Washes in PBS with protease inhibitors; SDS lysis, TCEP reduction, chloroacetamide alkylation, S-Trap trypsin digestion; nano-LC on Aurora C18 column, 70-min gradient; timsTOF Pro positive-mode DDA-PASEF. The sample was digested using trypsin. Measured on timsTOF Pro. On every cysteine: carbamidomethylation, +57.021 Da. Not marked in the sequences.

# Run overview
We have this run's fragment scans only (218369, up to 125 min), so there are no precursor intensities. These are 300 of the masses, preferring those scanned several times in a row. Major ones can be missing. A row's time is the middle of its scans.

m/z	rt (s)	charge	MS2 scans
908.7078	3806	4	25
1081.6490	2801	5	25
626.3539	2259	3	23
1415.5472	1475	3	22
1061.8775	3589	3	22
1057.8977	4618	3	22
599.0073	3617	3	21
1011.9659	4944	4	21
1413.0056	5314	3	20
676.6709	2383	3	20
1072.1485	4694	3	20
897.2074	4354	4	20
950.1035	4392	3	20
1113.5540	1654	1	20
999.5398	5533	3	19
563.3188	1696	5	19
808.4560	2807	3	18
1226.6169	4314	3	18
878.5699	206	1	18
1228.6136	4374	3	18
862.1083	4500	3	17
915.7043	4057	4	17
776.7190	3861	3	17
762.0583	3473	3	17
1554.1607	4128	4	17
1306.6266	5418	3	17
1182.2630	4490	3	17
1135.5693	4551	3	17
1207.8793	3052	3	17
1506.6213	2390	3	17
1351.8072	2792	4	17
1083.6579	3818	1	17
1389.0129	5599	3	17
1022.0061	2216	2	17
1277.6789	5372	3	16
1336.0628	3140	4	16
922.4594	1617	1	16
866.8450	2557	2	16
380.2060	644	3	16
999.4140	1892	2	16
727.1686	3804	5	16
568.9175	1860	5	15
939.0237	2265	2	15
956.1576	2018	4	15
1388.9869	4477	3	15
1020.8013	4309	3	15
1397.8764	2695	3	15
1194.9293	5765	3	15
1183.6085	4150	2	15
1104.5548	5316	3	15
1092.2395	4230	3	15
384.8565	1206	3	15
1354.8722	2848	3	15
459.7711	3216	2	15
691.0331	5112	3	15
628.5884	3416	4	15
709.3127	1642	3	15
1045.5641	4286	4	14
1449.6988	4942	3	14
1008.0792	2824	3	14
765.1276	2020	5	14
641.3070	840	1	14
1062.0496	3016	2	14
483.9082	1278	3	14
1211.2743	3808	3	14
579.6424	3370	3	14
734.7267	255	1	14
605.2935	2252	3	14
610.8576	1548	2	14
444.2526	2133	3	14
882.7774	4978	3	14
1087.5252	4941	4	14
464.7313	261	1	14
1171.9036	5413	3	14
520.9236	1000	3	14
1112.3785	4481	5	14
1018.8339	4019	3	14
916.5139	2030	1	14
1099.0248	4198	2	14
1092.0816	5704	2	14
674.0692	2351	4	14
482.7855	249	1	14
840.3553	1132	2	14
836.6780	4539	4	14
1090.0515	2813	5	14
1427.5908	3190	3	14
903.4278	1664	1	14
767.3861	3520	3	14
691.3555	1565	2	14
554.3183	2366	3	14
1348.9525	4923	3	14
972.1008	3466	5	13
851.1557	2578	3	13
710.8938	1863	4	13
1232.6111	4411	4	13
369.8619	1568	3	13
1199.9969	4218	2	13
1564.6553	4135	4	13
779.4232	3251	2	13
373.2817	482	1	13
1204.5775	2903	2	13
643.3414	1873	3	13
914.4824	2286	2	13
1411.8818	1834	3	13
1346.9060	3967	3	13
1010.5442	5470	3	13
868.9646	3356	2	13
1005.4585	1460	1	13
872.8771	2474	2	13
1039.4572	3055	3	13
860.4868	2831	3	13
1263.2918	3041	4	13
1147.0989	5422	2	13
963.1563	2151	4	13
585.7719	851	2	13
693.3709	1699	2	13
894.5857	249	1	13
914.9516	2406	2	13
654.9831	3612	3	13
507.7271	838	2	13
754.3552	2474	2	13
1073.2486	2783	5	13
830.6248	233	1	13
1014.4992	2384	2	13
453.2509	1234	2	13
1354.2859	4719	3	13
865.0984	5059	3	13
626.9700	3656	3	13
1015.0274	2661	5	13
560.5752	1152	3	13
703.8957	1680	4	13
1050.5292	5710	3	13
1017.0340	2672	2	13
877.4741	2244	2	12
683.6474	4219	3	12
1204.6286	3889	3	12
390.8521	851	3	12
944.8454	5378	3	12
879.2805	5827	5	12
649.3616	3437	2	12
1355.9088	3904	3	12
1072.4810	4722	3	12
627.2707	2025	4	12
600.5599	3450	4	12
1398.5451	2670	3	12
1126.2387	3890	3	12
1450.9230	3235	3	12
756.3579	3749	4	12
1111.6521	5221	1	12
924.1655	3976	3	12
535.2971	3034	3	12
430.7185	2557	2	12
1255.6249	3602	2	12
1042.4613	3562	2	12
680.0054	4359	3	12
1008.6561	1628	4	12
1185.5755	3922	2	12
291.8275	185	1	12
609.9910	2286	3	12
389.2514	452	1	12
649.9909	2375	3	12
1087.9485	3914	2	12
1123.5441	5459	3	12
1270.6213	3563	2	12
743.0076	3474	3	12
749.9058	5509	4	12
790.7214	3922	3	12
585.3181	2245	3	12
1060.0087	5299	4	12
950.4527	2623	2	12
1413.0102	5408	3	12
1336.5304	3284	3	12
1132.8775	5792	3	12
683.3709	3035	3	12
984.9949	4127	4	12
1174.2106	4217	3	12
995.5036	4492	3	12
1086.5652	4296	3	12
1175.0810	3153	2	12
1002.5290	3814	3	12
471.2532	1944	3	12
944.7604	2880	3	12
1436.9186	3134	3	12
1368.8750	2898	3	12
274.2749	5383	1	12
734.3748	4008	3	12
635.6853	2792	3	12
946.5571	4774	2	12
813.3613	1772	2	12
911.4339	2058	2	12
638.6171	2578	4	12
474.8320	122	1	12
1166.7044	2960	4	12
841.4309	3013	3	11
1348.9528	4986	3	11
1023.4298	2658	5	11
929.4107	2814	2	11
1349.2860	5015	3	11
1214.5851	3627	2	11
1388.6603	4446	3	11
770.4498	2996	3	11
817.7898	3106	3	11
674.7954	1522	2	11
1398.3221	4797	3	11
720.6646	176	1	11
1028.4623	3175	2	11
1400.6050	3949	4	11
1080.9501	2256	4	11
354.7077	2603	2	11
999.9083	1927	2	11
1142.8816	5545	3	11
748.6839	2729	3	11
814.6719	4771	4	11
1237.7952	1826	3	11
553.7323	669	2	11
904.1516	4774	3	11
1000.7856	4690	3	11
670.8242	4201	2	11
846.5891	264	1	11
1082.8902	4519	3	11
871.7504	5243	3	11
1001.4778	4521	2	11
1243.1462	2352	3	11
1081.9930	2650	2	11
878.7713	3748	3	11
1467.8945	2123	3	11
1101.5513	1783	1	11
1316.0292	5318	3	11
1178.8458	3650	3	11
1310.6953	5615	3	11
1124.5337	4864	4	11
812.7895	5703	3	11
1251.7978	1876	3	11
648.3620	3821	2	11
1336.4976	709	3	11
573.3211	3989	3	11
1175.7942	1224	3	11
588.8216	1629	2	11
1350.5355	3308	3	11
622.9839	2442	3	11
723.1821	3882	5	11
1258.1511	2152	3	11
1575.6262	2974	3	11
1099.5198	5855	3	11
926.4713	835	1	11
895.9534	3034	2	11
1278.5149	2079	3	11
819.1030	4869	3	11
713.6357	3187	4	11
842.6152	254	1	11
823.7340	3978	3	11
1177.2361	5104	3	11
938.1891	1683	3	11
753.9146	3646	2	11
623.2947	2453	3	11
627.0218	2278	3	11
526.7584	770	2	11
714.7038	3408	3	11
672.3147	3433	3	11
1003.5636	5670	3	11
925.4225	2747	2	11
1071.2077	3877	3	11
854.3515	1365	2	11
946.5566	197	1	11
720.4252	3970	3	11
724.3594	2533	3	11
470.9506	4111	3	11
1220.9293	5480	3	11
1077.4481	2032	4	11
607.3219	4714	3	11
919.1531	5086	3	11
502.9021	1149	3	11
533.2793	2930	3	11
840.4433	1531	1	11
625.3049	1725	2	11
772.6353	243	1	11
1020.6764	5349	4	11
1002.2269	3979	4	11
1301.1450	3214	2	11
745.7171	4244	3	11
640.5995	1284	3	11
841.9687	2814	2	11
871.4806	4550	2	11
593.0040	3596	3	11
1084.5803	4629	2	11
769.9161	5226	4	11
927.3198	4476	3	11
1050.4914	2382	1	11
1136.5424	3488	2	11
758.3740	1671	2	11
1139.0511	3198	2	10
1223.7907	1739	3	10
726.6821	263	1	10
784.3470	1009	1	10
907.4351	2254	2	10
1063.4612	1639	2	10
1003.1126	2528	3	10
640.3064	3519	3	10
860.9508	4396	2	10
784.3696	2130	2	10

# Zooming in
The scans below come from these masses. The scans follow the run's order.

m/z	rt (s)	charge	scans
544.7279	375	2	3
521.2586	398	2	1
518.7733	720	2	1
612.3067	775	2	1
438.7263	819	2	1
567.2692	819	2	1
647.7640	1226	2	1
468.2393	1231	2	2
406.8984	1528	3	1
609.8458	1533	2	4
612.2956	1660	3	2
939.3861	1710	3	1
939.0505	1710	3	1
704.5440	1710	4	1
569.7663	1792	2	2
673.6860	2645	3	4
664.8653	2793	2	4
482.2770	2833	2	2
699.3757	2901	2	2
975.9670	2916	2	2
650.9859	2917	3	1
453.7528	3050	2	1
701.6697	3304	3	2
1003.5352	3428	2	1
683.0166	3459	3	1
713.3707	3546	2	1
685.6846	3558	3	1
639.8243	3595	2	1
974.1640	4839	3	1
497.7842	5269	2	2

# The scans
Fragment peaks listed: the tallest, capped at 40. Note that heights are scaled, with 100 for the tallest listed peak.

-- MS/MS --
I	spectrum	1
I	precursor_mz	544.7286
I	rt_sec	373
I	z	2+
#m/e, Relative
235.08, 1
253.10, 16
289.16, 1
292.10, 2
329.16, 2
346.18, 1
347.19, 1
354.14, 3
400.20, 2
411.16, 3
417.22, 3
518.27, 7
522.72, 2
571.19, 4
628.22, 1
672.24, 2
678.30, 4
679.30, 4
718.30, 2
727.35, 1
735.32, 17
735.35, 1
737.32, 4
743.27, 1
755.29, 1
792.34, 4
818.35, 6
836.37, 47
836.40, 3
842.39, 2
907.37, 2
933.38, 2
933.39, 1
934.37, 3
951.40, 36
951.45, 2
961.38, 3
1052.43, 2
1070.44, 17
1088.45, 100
Putative IDs:
1. HDTGCTAGGGR | very high
Labelled peaks: y3 = 289.16; y4 = 346.18; y5 = 417.22; y6 = 518.27; y7 = 678.30; y8 = 735.32; y9 = 836.37; y10 = 951.40; b2 = 253.10; b3 = 354.14; b4 = 411.16; b5 = 571.19; b6 = 672.24; b7 = 743.27; y4-NH3 = 329.16; y5-NH3 = 400.20; y8-NH3 = 718.30; y9-H2O = 818.35; y10-H2O = 933.38; y10-NH3 = 934.37; b2-H2O = 235.08; prec = 1088.45

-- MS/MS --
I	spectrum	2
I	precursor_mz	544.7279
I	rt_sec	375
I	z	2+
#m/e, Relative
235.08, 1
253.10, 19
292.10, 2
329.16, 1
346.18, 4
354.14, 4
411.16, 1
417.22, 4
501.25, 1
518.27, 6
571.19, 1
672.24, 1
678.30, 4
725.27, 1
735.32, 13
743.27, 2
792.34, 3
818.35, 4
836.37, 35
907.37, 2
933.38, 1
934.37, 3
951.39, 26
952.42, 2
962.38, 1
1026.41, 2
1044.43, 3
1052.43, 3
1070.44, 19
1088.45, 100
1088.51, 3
The same precursor as scan 1 and at about the same time. Recurring here: that scan's b7, y4, y5, y6, y7, y8, y9 and y10.
Putative IDs:
1. HDTGCTAGGGR | very high
Labelled peaks: y4 = 346.18; y5 = 417.22; y6 = 518.27; y7 = 678.30; y8 = 735.32; y9 = 836.37; y10 = 951.39; b2 = 253.10; b3 = 354.14; b4 = 411.16; b5 = 571.19; b6 = 672.24; b7 = 743.27; y4-NH3 = 329.16; y6-NH3 = 501.25; y9-H2O = 818.35; y10-H2O = 933.38; y10-NH3 = 934.37; b2-H2O = 235.08; b7-H2O = 725.27; prec = 1088.45

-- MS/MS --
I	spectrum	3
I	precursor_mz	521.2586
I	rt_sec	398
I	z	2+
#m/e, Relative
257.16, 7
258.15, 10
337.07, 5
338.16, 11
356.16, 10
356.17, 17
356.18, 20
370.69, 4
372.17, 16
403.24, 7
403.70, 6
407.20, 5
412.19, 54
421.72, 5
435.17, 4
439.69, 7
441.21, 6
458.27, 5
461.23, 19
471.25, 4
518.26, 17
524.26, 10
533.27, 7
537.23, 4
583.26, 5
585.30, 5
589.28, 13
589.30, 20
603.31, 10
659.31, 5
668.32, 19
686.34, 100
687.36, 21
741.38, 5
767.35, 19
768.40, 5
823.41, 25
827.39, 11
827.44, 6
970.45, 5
Putative IDs:
1. AFHPAGGEQK | very high
Labelled peaks: y4 = 461.23; y5 = 518.26; y6 = 589.30; y7 = 686.34; y8 = 823.41; b3 = 356.18; b5 = 524.26; b8 = 767.35; y2-NH3 = 258.15; y7-H2O = 668.32; y8-NH3++ = 403.70; b3-H2O = 338.16; b9-NH3++ = 439.69

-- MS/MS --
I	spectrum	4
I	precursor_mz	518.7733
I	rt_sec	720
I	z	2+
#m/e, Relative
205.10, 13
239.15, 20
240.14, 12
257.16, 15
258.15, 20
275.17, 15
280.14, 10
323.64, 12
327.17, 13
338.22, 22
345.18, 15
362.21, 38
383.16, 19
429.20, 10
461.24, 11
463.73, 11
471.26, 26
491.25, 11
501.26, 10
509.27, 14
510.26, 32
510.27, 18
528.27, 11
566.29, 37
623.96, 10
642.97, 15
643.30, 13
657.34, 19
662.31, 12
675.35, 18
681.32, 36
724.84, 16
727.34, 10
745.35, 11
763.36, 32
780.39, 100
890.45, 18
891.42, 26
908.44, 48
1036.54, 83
Putative IDs:
1. KQVDGFSQK | very high
Labelled peaks: y2 = 275.17; y3 = 362.21; y4 = 509.27; y5 = 566.29; y6 = 681.32; y7 = 780.39; y8 = 908.44; b2 = 257.16; b4 = 471.26; b6 = 675.35; b8 = 890.45; y2-NH3 = 258.15; y3-NH3 = 345.18; y7-NH3 = 763.36; y8-NH3 = 891.42; b2-H2O = 239.15; b3-H2O = 338.22; b5-H2O = 510.27; b6-H2O = 657.34; b7-NH3 = 745.35; prec-NH3++ = 510.26; prec = 1036.54

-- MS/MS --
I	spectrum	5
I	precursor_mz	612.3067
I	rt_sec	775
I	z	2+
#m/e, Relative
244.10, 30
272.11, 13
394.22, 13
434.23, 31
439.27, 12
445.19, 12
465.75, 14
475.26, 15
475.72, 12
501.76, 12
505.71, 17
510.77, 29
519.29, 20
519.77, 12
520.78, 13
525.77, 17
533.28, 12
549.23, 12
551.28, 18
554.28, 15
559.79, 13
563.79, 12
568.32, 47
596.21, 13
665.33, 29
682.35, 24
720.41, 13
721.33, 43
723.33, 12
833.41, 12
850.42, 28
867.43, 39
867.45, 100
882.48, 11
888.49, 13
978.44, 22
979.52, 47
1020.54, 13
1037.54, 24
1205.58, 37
Putative IDs:
1. DAGLGQNHNAVK | very high
Labelled peaks: y5 = 568.32; y6 = 682.35; y8 = 867.45; y8++ = 434.23; y10 = 1037.54; y10++ = 519.29; b3 = 244.10; b10 = 978.44; y6-NH3 = 665.33; y8-NH3 = 850.42; y10-NH3 = 1020.54; y10-NH3++ = 510.77; b9-H2O++ = 445.19

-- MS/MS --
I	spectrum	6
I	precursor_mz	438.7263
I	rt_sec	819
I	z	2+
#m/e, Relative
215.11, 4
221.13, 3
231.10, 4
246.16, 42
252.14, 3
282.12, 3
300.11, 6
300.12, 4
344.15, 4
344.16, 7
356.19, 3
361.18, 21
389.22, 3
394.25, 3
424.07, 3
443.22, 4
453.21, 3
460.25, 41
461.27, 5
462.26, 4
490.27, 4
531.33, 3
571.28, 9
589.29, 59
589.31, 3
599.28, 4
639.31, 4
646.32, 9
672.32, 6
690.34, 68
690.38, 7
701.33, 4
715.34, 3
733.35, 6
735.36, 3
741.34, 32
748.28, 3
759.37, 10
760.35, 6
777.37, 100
Putative IDs:
1. VSTEVDAR | very high
Labelled peaks: y2 = 246.16; y3 = 361.18; y4 = 460.25; y5 = 589.29; y6 = 690.34; y7 = 777.37; y3-NH3 = 344.16; y4-NH3 = 443.22; y5-H2O = 571.28; y6-H2O = 672.32; y7-H2O = 759.37; y7-NH3 = 760.35

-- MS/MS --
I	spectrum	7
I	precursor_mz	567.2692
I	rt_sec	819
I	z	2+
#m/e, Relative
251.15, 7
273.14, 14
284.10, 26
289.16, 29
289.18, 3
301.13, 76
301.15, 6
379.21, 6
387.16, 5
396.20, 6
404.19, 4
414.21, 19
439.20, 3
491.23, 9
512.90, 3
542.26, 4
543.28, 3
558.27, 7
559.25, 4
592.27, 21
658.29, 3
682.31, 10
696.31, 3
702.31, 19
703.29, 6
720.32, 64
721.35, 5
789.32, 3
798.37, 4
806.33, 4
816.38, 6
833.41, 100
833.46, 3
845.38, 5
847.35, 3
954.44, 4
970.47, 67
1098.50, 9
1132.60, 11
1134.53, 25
Putative IDs:
1. YHLQTSDNR | very high
Labelled peaks: y2 = 289.16; y3 = 404.19; y4 = 491.23; y5 = 592.27; y6 = 720.32; y7 = 833.41; y8 = 970.47; b2 = 301.13; b3 = 414.21; b4 = 542.26; b7 = 845.38; y3-NH3 = 387.16; y6-H2O = 702.31; y6-NH3 = 703.29; y7-NH3 = 816.38; b3-H2O = 396.20; a2 = 273.14; prec-H2O++ = 558.27; HL internal = 251.15; HLQ internal = 379.21

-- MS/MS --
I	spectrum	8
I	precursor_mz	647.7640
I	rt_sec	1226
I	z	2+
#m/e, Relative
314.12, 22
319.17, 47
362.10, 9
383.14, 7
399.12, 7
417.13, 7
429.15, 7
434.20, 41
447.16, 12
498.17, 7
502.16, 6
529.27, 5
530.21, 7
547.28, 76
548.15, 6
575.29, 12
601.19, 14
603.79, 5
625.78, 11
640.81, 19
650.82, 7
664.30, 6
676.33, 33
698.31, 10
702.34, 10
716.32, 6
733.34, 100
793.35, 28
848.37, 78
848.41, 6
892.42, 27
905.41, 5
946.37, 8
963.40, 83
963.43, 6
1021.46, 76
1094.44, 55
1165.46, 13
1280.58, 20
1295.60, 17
Putative IDs:
1. EAMDDGEIDGN(deam)K | high
Labelled peaks: y5 = 547.28; y6 = 676.33; y7 = 733.34; y8 = 848.37; y9 = 963.40; y10 = 1094.44; y11 = 1165.46; b4 = 447.16; y5-H2O = 529.27; y7-NH3 = 716.32; y9-NH3 = 946.37; b3-H2O = 314.12; b4-H2O = 429.15; b6-H2O = 601.19; MDD internal = 362.10; DDGE internal = 417.13

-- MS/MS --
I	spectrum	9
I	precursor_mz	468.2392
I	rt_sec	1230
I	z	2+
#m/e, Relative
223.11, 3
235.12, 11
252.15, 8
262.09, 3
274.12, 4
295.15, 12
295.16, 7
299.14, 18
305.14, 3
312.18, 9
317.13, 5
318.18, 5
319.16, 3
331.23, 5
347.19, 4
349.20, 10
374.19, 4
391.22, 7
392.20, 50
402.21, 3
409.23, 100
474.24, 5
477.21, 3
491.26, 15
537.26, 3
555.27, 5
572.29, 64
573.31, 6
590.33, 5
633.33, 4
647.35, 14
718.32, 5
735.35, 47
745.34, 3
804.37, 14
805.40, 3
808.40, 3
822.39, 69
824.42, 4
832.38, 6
Putative IDs:
1. LSYYPHR | very high
Labelled peaks: y2 = 312.18; y3 = 409.23; y4 = 572.29; y5 = 735.35; y6 = 822.39; y2-NH3 = 295.15; y3-H2O = 391.22; y3-NH3 = 392.20; y4-NH3 = 555.27; y5-NH3 = 718.32; y6-H2O = 804.37

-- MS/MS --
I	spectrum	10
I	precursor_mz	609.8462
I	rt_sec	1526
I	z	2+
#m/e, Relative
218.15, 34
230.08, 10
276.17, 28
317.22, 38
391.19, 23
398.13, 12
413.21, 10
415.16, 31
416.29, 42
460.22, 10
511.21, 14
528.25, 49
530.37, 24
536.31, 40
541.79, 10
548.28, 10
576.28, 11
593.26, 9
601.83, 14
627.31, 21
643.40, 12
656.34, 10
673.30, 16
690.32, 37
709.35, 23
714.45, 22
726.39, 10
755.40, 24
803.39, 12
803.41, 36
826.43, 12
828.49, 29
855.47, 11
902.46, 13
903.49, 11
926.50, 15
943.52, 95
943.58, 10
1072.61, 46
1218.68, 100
Putative IDs:
1. FKDNANIVVAK | very high
Labelled peaks: y3 = 317.22; y4 = 416.29; y6 = 643.40; y7 = 714.45; y8 = 828.49; y9 = 943.52; y10++ = 536.31; b2 = 276.17; b3 = 391.19; b5 = 576.28; b6 = 690.32; b7 = 803.41; b8 = 902.46; y9-NH3 = 926.50; b6-NH3 = 673.30; a5 = 548.28; prec = 1218.68; DN internal = 230.08; NANI internal = 413.21; DNAN internal = 415.16

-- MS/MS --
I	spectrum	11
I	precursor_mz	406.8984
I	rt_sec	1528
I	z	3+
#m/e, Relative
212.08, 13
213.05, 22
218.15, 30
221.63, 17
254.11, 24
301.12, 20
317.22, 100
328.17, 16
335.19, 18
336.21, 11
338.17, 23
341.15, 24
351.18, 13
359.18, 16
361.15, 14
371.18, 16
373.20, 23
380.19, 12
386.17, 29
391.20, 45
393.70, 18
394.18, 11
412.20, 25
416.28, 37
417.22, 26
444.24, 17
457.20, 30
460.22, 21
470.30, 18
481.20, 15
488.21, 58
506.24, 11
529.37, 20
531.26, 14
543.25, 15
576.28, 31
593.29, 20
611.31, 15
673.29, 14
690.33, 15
The same neutral mass as scan 10, in a different charge state and at about the same time. Recurring here: that scan's b3, b5, b6, y3 and y4.
Putative IDs:
1. FKDNANIVVAK | very high
Labelled peaks: y2 = 218.15; y3 = 317.22; y4 = 416.28; y5 = 529.37; b3 = 391.20; b5 = 576.28; b6 = 690.33; b4-NH3 = 488.21; b6-NH3 = 673.29; b7-NH3++ = 393.70; DNA internal = 301.12

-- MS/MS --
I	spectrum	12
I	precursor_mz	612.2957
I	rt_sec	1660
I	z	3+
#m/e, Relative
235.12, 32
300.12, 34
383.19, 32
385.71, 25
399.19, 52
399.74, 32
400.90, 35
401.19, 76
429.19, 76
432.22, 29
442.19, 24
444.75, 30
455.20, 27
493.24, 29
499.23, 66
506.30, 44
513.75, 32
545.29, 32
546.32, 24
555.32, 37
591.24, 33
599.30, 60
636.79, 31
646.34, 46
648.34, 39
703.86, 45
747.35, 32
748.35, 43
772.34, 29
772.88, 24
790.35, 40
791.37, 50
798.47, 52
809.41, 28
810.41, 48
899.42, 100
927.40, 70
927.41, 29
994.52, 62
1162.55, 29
Putative IDs:
1. GAYHP(ox)FTHVYTPSDVK | very low
Labelled peaks: y5 = 545.29; y6 = 646.34; y7 = 809.41; y12++ = 703.86; b4 = 429.19; b7 = 790.35; b8 = 927.41; b9++ = 513.75; b7-H2O = 772.34; b8-H2O++ = 455.20; b11-H2O++ = 636.79; a4 = 401.19; a8 = 899.42; PSDV internal = 399.19

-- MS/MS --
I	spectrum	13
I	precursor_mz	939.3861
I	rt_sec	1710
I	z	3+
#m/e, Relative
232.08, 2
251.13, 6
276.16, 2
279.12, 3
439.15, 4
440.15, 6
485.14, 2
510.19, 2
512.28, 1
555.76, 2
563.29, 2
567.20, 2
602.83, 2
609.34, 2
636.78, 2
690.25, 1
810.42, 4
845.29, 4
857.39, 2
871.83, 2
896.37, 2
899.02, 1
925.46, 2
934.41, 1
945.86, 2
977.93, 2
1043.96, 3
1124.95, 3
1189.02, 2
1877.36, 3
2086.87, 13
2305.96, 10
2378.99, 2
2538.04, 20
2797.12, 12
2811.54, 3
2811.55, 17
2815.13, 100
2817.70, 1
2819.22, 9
Putative IDs:
1. MFCAGYDQEEKDACQGDSGGPHVTR as its M+1 isotope | high
Labelled peaks: y2 = 276.16; y5 = 609.34; y8 = 810.42; y9 = 925.46; y11++ = 555.76; y16++ = 857.39; y21 = 2305.96; y22++ = 1189.02; b2 = 279.12; b3 = 439.15; b4 = 510.19; b5 = 567.20; b7 = 845.29; b16++ = 945.86; prec = 2815.13

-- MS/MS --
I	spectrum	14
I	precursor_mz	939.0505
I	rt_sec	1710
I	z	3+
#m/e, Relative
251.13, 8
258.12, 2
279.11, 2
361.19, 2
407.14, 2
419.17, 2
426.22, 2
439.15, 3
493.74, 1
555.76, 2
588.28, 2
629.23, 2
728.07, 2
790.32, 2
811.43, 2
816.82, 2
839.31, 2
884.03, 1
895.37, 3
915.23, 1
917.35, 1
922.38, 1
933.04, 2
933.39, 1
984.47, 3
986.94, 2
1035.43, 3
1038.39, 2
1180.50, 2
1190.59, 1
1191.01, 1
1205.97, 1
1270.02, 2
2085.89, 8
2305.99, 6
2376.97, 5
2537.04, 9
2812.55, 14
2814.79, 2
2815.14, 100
Putative IDs:
1. MFCAGYDQEEKDACQGDSGGPHVTR | low
Labelled peaks: y19 = 2085.89; y21 = 2305.99; y22 = 2376.97; y23 = 2537.04; y24+++ = 895.37; b2 = 279.11; b3 = 439.15; b15++ = 917.35; y22-NH3++ = 1180.50; b18-NH3++ = 1038.39; a2 = 251.13; prec-H2O+++ = 933.04; prec-NH3+++ = 933.39; prec = 2815.14

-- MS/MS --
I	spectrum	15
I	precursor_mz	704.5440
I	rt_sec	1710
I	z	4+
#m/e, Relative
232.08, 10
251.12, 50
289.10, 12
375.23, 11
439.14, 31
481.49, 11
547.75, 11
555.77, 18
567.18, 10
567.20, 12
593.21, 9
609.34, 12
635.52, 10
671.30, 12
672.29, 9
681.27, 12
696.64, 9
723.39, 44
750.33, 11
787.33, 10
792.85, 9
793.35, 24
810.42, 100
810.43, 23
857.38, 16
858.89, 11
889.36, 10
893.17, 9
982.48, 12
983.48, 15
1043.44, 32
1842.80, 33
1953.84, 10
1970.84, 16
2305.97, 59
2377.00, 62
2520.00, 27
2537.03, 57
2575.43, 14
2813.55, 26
Putative IDs:
1. MFCAGYDQEEKDACQGDSGGPHVTR | very high
Labelled peaks: y3 = 375.23; y5 = 609.34; y7 = 723.39; y8 = 810.43; y10 = 982.48; y11++ = 555.77; y13++ = 671.30; y15++ = 792.85; y16++ = 857.38; y17 = 1842.80; y18 = 1970.84; y19++ = 1043.44; y20+++ = 750.33; y21 = 2305.97; y22 = 2377.00; y23 = 2537.03; b3 = 439.14; b5 = 567.20; y18-NH3 = 1953.84; y23-NH3 = 2520.00; a2 = 251.12

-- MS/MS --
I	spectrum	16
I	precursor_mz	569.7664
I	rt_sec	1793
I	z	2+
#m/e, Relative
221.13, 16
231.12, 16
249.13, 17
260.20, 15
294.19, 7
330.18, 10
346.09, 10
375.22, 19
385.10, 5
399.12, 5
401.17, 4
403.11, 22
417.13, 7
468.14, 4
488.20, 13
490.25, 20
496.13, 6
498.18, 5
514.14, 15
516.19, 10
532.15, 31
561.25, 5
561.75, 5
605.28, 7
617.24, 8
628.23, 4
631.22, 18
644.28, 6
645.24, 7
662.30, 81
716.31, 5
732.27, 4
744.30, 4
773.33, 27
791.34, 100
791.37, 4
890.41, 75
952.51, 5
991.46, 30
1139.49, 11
Putative IDs:
1. FTVEGDN(deam)DIK | very high
Labelled peaks: y2 = 260.20; y3 = 375.22; y4 = 490.25; y5 = 605.28; y6 = 662.30; y7 = 791.34; y8 = 890.41; y9 = 991.46; b2 = 249.13; y6-H2O = 644.28; y7-H2O = 773.33; b2-H2O = 231.12; b3-H2O = 330.18; a2 = 221.13; prec-NH3++ = 561.25; VEGD internal = 401.17; GDN(deam)D internal = 403.11; EGDN(deam) internal = 417.13; prec-NH3++ isotope = 561.75

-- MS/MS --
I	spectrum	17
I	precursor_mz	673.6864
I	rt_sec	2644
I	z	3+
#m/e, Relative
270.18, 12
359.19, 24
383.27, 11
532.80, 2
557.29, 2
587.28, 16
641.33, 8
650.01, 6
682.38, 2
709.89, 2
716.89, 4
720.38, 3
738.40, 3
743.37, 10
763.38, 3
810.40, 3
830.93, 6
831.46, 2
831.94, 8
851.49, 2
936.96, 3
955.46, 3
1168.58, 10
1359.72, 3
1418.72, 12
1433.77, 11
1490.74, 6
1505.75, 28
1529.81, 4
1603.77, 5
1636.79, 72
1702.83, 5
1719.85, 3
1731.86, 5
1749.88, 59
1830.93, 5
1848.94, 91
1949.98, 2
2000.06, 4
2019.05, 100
Putative IDs:
1. AVVLMSHLGRPDGVPMPDK | very high
Labelled peaks: y3 = 359.19; y5 = 587.28; y7 = 743.37; y9 = 955.46; y11 = 1168.58; y12++ = 641.33; y13 = 1418.72; y14 = 1505.75; y15 = 1636.79; y16 = 1749.88; y17 = 1848.94; y18+++ = 650.01; b3 = 270.18; b4 = 383.27; b7 = 738.40; b8 = 851.49; b10++ = 532.80; b14++ = 716.89; b15 = 1529.81; b16++ = 830.93; y15-NH3++ = 810.40; y16-H2O = 1731.86; y17-H2O = 1830.93; b7-H2O = 720.38; prec = 2019.05

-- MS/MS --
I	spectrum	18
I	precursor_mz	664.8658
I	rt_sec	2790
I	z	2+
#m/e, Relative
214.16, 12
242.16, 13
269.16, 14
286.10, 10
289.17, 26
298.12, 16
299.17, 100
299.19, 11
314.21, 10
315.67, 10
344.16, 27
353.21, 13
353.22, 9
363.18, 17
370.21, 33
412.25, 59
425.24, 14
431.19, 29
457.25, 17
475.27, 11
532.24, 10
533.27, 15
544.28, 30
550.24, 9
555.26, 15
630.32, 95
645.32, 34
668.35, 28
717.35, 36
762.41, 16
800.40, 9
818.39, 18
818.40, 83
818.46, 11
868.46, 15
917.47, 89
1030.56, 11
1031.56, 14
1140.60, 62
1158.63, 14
Putative IDs:
1. GIQIVTSPYTIH | very high
Labelled peaks: y2 = 269.16; y3 = 370.21; y4 = 533.27; y5 = 630.32; y6 = 717.35; y7 = 818.40; y8 = 917.47; y9 = 1030.56; y10 = 1158.63; b3 = 299.17; b4 = 412.25; y7-H2O = 800.40; y10-H2O = 1140.60; IVT internal = 314.21

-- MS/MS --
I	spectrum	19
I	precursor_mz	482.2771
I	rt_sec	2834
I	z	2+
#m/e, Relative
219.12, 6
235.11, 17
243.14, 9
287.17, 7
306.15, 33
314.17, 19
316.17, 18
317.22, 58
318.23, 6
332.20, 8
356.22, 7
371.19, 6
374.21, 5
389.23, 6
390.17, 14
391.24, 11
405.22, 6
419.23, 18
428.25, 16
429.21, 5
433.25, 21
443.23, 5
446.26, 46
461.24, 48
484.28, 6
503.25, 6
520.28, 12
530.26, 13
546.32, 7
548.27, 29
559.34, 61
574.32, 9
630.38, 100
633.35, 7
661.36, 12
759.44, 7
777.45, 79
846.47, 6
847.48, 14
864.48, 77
Putative IDs:
1. VSFALEIGK | very high
Labelled peaks: y3 = 317.22; y4 = 446.26; y5 = 559.34; y6 = 630.38; y7 = 777.45; y7++ = 389.23; y8 = 864.48; b4 = 405.22; y4-H2O = 428.25; y7-H2O = 759.44; y8-H2O = 846.47; b3-H2O = 316.17; SF internal = 235.11; SFA internal = 306.15; ALE internal = 314.17; FAL internal = 332.20; SFAL internal = 419.23; FALE internal = 461.24

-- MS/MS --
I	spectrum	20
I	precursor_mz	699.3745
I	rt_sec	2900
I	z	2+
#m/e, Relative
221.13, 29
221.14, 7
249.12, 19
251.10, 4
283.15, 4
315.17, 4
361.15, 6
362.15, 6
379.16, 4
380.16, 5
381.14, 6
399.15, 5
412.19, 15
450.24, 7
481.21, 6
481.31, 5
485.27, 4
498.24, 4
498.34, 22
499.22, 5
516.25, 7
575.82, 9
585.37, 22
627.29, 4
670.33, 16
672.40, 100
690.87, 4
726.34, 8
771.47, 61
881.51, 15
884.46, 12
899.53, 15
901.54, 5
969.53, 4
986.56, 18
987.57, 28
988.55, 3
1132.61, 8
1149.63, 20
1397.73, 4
Putative IDs:
1. TFYSQVSSPLLR | very high
Labelled peaks: y4 = 498.34; y5 = 585.37; y6 = 672.40; y7 = 771.47; y8 = 899.53; y9 = 986.56; y10 = 1149.63; b2 = 249.12; b3 = 412.19; b4 = 499.22; b5 = 627.29; b6 = 726.34; y4-NH3 = 481.31; y8-H2O = 881.51; y9-NH3 = 969.53; y9-NH3++ = 485.27; y10-NH3 = 1132.61; b4-H2O = 481.21; a2 = 221.13; prec-NH3++ = 690.87; YS internal = 251.10; SQV internal = 315.17; YSQ-H2O internal = 361.15; YSQ internal = 379.16

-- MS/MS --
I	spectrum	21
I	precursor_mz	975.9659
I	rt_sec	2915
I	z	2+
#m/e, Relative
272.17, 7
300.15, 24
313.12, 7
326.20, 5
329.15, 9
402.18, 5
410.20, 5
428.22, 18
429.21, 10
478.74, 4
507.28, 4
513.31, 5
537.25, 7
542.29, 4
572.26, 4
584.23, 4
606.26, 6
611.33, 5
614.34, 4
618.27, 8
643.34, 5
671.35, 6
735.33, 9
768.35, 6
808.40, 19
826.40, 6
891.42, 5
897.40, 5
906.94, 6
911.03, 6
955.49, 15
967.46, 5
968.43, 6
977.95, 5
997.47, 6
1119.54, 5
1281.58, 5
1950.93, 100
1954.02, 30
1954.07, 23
Putative IDs:
1. VAEQIEYYFGDHNLPR | high
Labelled peaks: y2 = 272.17; y7 = 808.40; y8 = 955.49; y10 = 1281.58; y13++ = 826.40; b3 = 300.15; b4 = 428.22; b4-H2O = 410.20; prec-NH3++ = 967.46; prec = 1950.93; AEQ internal = 329.15

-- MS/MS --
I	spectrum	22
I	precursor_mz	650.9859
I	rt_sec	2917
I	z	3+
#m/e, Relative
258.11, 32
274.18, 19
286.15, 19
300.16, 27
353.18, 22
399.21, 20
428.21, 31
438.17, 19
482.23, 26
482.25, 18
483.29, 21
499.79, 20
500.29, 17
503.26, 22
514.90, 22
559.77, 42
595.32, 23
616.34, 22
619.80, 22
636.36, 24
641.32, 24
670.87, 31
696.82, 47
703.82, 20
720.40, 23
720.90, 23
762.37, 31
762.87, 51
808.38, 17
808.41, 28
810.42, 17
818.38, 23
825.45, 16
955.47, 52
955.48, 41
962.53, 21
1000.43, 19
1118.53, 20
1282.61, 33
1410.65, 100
The same neutral mass as scan 21, in a different charge state and at about the same time. Shared peaks include that scan's b3, b4, y7 and y8.
Putative IDs:
1. VAEQIEYYFGDHNLPR | high
Labelled peaks: y5 = 636.36; y7 = 808.41; y8 = 955.48; y9 = 1118.53; y9++ = 559.77; y11 = 1410.65; y12++ = 762.37; b3 = 300.16; b4 = 428.21; y11-H2O++ = 696.82; y12++ isotope = 762.87

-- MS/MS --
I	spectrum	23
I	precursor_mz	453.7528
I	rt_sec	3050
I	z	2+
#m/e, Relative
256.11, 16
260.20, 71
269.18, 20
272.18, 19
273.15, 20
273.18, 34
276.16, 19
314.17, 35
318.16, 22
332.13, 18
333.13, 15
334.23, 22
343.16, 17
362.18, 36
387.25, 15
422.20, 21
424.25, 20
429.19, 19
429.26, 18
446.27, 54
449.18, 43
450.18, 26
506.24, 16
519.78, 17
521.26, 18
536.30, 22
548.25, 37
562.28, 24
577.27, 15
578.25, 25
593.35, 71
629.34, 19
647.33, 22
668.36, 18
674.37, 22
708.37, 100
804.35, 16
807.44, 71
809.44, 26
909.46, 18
Putative IDs:
1. VVDFWLK | very high
Labelled peaks: y2 = 260.20; y3 = 446.27; y4 = 593.35; y5 = 708.37; y6 = 807.44; b3 = 314.17; DFW internal = 449.18; VDFW internal = 548.25

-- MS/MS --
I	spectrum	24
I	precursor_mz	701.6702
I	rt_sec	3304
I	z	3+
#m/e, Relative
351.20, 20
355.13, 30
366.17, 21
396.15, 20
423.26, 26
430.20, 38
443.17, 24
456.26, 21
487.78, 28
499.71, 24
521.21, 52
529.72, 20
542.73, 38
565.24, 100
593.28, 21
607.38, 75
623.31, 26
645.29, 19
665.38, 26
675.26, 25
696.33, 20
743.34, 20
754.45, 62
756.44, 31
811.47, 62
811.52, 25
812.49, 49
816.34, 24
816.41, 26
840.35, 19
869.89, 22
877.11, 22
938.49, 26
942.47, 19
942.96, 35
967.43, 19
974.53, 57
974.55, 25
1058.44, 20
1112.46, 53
Putative IDs:
1. GYGLCHGAAGNAYGFLALYK | high
Labelled peaks: y3 = 423.26; y5 = 607.38; y6 = 754.45; y7 = 811.47; y8 = 974.53; b8 = 816.34; b11 = 1058.44; b11++ = 529.72; b12++ = 565.24; b11-NH3++ = 521.21; b12-NH3 = 1112.46

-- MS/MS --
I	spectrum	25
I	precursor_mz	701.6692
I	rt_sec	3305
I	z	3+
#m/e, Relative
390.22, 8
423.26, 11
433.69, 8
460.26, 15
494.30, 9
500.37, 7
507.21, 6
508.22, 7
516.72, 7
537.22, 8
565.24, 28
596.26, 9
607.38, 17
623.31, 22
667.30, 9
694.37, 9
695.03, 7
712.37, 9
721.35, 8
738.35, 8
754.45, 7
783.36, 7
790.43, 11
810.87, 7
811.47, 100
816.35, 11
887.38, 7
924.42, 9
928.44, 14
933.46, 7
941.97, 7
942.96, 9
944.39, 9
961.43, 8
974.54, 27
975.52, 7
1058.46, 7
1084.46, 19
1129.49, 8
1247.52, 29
The same precursor as scan 24 and at about the same time. Shared peaks include that scan's b8, b11, b12++, y3, y5, y6, y7 and y8.
Putative IDs:
1. GYGLCHGAAGNAYGFLALYK | very high
Labelled peaks: y3 = 423.26; y4 = 494.30; y5 = 607.38; y6 = 754.45; y7 = 811.47; y8 = 974.54; y18++ = 941.97; b8 = 816.35; b9 = 887.38; b10 = 944.39; b11 = 1058.46; b12 = 1129.49; b12++ = 565.24; y18-NH3++ = 933.46

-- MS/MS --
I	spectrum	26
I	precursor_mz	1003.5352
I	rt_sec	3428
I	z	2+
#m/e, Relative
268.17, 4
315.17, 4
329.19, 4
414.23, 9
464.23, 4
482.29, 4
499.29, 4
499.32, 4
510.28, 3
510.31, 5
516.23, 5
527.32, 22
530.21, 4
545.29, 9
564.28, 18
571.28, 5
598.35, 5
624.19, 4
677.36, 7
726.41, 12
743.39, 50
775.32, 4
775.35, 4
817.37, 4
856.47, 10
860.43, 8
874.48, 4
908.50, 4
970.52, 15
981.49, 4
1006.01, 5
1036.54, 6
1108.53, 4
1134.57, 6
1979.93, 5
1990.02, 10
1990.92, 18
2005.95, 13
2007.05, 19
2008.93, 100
Putative IDs:
1. VSVQIAQFYNIPTPTEAK | high
Labelled peaks: y5 = 545.29; y7 = 743.39; y8 = 856.47; y9 = 970.52; b4 = 414.23; b5 = 527.32; b6 = 598.35; b7 = 726.41; b9 = 1036.54; a5 = 499.32

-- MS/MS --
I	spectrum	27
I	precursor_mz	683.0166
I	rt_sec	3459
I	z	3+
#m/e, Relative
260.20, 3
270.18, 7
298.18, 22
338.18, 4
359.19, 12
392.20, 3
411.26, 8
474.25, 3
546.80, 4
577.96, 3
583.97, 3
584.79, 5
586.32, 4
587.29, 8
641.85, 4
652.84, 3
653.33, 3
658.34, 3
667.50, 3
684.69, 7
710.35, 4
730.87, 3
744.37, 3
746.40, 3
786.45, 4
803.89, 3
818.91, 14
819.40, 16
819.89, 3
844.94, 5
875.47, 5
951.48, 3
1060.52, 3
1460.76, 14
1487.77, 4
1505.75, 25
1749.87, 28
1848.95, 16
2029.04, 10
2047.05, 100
Compared with scan 17, the neutral mass is about 27.99 Da heavier. Recurring here: scan 17's y3, y5, y14, y16 and y17. Shifted by that mass, divided by the ion's charge: that scan's b3 to 298.18, b4 to 411.26, b10++ to 546.80, b16++ to 844.94.
Putative IDs:
1. (fo)-AVVLMSHLGRPDGVPMPDK | high
Labelled peaks: y3 = 359.19; y5 = 587.29; y11++ = 584.79; y14 = 1505.75; y15++ = 818.91; y16 = 1749.87; y16+++ = 583.97; y17 = 1848.95; b3 = 298.18; b4 = 411.26; b10++ = 546.80; b12++ = 652.84; b14 = 1460.76; b16++ = 844.94; y14-H2O = 1487.77; y14-H2O++ = 744.37; b11-H2O++ = 586.32; a3 = 270.18; prec = 2047.05; SHL internal = 338.18; y15++ isotope = 819.40

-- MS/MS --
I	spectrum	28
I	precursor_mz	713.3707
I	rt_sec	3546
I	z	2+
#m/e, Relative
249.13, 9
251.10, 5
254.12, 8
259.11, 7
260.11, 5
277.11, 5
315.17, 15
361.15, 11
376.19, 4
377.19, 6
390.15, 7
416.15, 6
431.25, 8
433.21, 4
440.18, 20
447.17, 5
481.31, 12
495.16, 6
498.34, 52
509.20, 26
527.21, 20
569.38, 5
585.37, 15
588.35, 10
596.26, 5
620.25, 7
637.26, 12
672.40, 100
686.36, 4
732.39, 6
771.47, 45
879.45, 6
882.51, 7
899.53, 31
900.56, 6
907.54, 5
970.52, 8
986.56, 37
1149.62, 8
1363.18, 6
Against scan 20, this peptide measures about 27.99 Da heavier. Recurring here: that scan's y4, y5, y6, y7, y8, y9 and y10. Shifted by that mass: scan 20's b2 to 277.11, b3 to 440.18, b4 to 527.21.
Putative IDs:
1. (fo)-TFYSQVSSPLLR | high
Labelled peaks: y4 = 498.34; y5 = 585.37; y6 = 672.40; y7 = 771.47; y8 = 899.53; y9 = 986.56; y10 = 1149.62; b2 = 277.11; b3 = 440.18; b4 = 527.21; y4-NH3 = 481.31; y8-NH3 = 882.51; b2-H2O = 259.11; b4-H2O = 509.20; b5-H2O = 637.26; YS internal = 251.10; SQV internal = 315.17

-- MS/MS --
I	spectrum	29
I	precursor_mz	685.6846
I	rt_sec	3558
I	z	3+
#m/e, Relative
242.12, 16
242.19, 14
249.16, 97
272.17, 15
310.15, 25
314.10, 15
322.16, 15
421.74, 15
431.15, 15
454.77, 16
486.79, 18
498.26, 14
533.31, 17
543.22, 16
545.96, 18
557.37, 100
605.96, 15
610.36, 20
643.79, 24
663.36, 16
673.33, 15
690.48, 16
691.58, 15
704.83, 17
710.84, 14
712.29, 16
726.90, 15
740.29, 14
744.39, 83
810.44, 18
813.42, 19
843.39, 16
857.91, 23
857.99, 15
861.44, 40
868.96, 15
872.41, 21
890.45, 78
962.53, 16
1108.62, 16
Putative IDs:
1. YLGSFYTDSLVHDPLSLK | high
Labelled peaks: y5 = 557.37; y8++ = 454.77; y10 = 1108.62; y13++ = 744.39; y15++ = 861.44; y2-H2O = 242.19; a2 = 249.16

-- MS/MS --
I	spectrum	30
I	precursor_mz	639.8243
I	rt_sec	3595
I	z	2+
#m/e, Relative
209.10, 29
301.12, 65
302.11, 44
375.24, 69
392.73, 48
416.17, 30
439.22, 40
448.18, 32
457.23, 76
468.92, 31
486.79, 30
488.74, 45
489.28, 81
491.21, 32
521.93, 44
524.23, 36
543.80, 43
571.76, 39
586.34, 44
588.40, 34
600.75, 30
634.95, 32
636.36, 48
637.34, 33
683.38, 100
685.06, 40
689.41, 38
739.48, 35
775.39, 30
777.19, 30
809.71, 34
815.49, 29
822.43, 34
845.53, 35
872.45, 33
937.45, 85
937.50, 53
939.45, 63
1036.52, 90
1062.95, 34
Putative IDs:
1. EIVDWFNSIR | high
Labelled peaks: y3 = 375.24; y4 = 489.28; y6 = 822.43; y7 = 937.45; y8 = 1036.52; b4 = 457.23; b4-H2O = 439.22

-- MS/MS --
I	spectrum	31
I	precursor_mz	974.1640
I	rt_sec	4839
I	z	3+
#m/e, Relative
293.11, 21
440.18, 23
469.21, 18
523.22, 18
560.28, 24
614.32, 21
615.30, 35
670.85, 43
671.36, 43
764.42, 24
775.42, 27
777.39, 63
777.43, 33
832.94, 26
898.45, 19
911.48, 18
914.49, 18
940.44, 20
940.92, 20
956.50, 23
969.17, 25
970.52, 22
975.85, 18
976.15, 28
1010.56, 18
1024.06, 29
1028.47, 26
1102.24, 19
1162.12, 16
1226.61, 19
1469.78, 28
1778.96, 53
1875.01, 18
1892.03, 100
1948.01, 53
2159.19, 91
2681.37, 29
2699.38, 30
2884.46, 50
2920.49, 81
Putative IDs:
1. HSLYYIYTALSRPVDLPGIYEFTAM | high
Labelled peaks: y4 = 469.21; y9 = 1028.47; b6 = 777.39; b7 = 940.44; b14++ = 832.94; b20++ = 1162.12; b21++ = 1226.61; b16-H2O = 1875.01

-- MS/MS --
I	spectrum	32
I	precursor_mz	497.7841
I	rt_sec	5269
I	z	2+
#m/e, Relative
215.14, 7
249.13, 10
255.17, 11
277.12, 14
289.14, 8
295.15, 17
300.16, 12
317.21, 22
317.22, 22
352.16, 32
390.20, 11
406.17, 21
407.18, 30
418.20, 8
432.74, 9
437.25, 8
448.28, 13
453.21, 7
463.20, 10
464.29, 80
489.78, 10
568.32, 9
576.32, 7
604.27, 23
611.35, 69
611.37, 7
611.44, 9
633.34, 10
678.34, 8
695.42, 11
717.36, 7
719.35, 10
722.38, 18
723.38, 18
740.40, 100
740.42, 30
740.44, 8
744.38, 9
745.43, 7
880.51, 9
Putative IDs:
1. (fo)-ILEFFGLK | moderate
Labelled peaks: y3 = 317.22; y4 = 464.29; y5 = 611.35; y6 = 740.40; b2 = 255.17; b5 = 678.34; y6-H2O = 722.38; y6-NH3 = 723.38; b6-H2O = 717.36; FFG internal = 352.16

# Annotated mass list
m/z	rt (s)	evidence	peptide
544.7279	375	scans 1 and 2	HDTGCTAGGGR
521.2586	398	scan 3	AFHPAGGEQK
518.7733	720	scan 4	KQVDGFSQK
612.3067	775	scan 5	DAGLGQNHNAVK
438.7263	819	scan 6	VSTEVDAR
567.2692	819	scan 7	YHLQTSDNR
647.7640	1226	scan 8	EAMDDGEIDGN(deam)K
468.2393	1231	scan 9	LSYYPHR
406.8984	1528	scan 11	FKDNANIVVAK
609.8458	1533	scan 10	FKDNANIVVAK
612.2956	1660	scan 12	GAYHP(ox)FTHVYTPSDVK (only a guess)
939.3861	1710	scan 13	MFCAGYDQEEKDACQGDSGGPHVTR as its M+1 isotope
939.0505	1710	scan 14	MFCAGYDQEEKDACQGDSGGPHVTR (uncertain)
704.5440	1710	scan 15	MFCAGYDQEEKDACQGDSGGPHVTR
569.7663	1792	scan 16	FTVEGDN(deam)DIK
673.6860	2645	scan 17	AVVLMSHLGRPDGVPMPDK
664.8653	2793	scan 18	GIQIVTSPYTIH
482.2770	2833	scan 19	VSFALEIGK
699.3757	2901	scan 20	TFYSQVSSPLLR
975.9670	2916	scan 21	VAEQIEYYFGDHNLPR
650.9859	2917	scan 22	VAEQIEYYFGDHNLPR
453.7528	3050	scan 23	VVDFWLK
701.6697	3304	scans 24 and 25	GYGLCHGAAGNAYGFLALYK
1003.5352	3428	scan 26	VSVQIAQFYNIPTPTEAK
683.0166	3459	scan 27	(fo)-AVVLMSHLGRPDGVPMPDK
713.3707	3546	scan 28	(fo)-TFYSQVSSPLLR
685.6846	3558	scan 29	YLGSFYTDSLVHDPLSLK
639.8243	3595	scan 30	EIVDWFNSIR
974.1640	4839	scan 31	HSLYYIYTALSRPVDLPGIYEFTAM
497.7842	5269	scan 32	(fo)-ILEFFGLK (uncertain)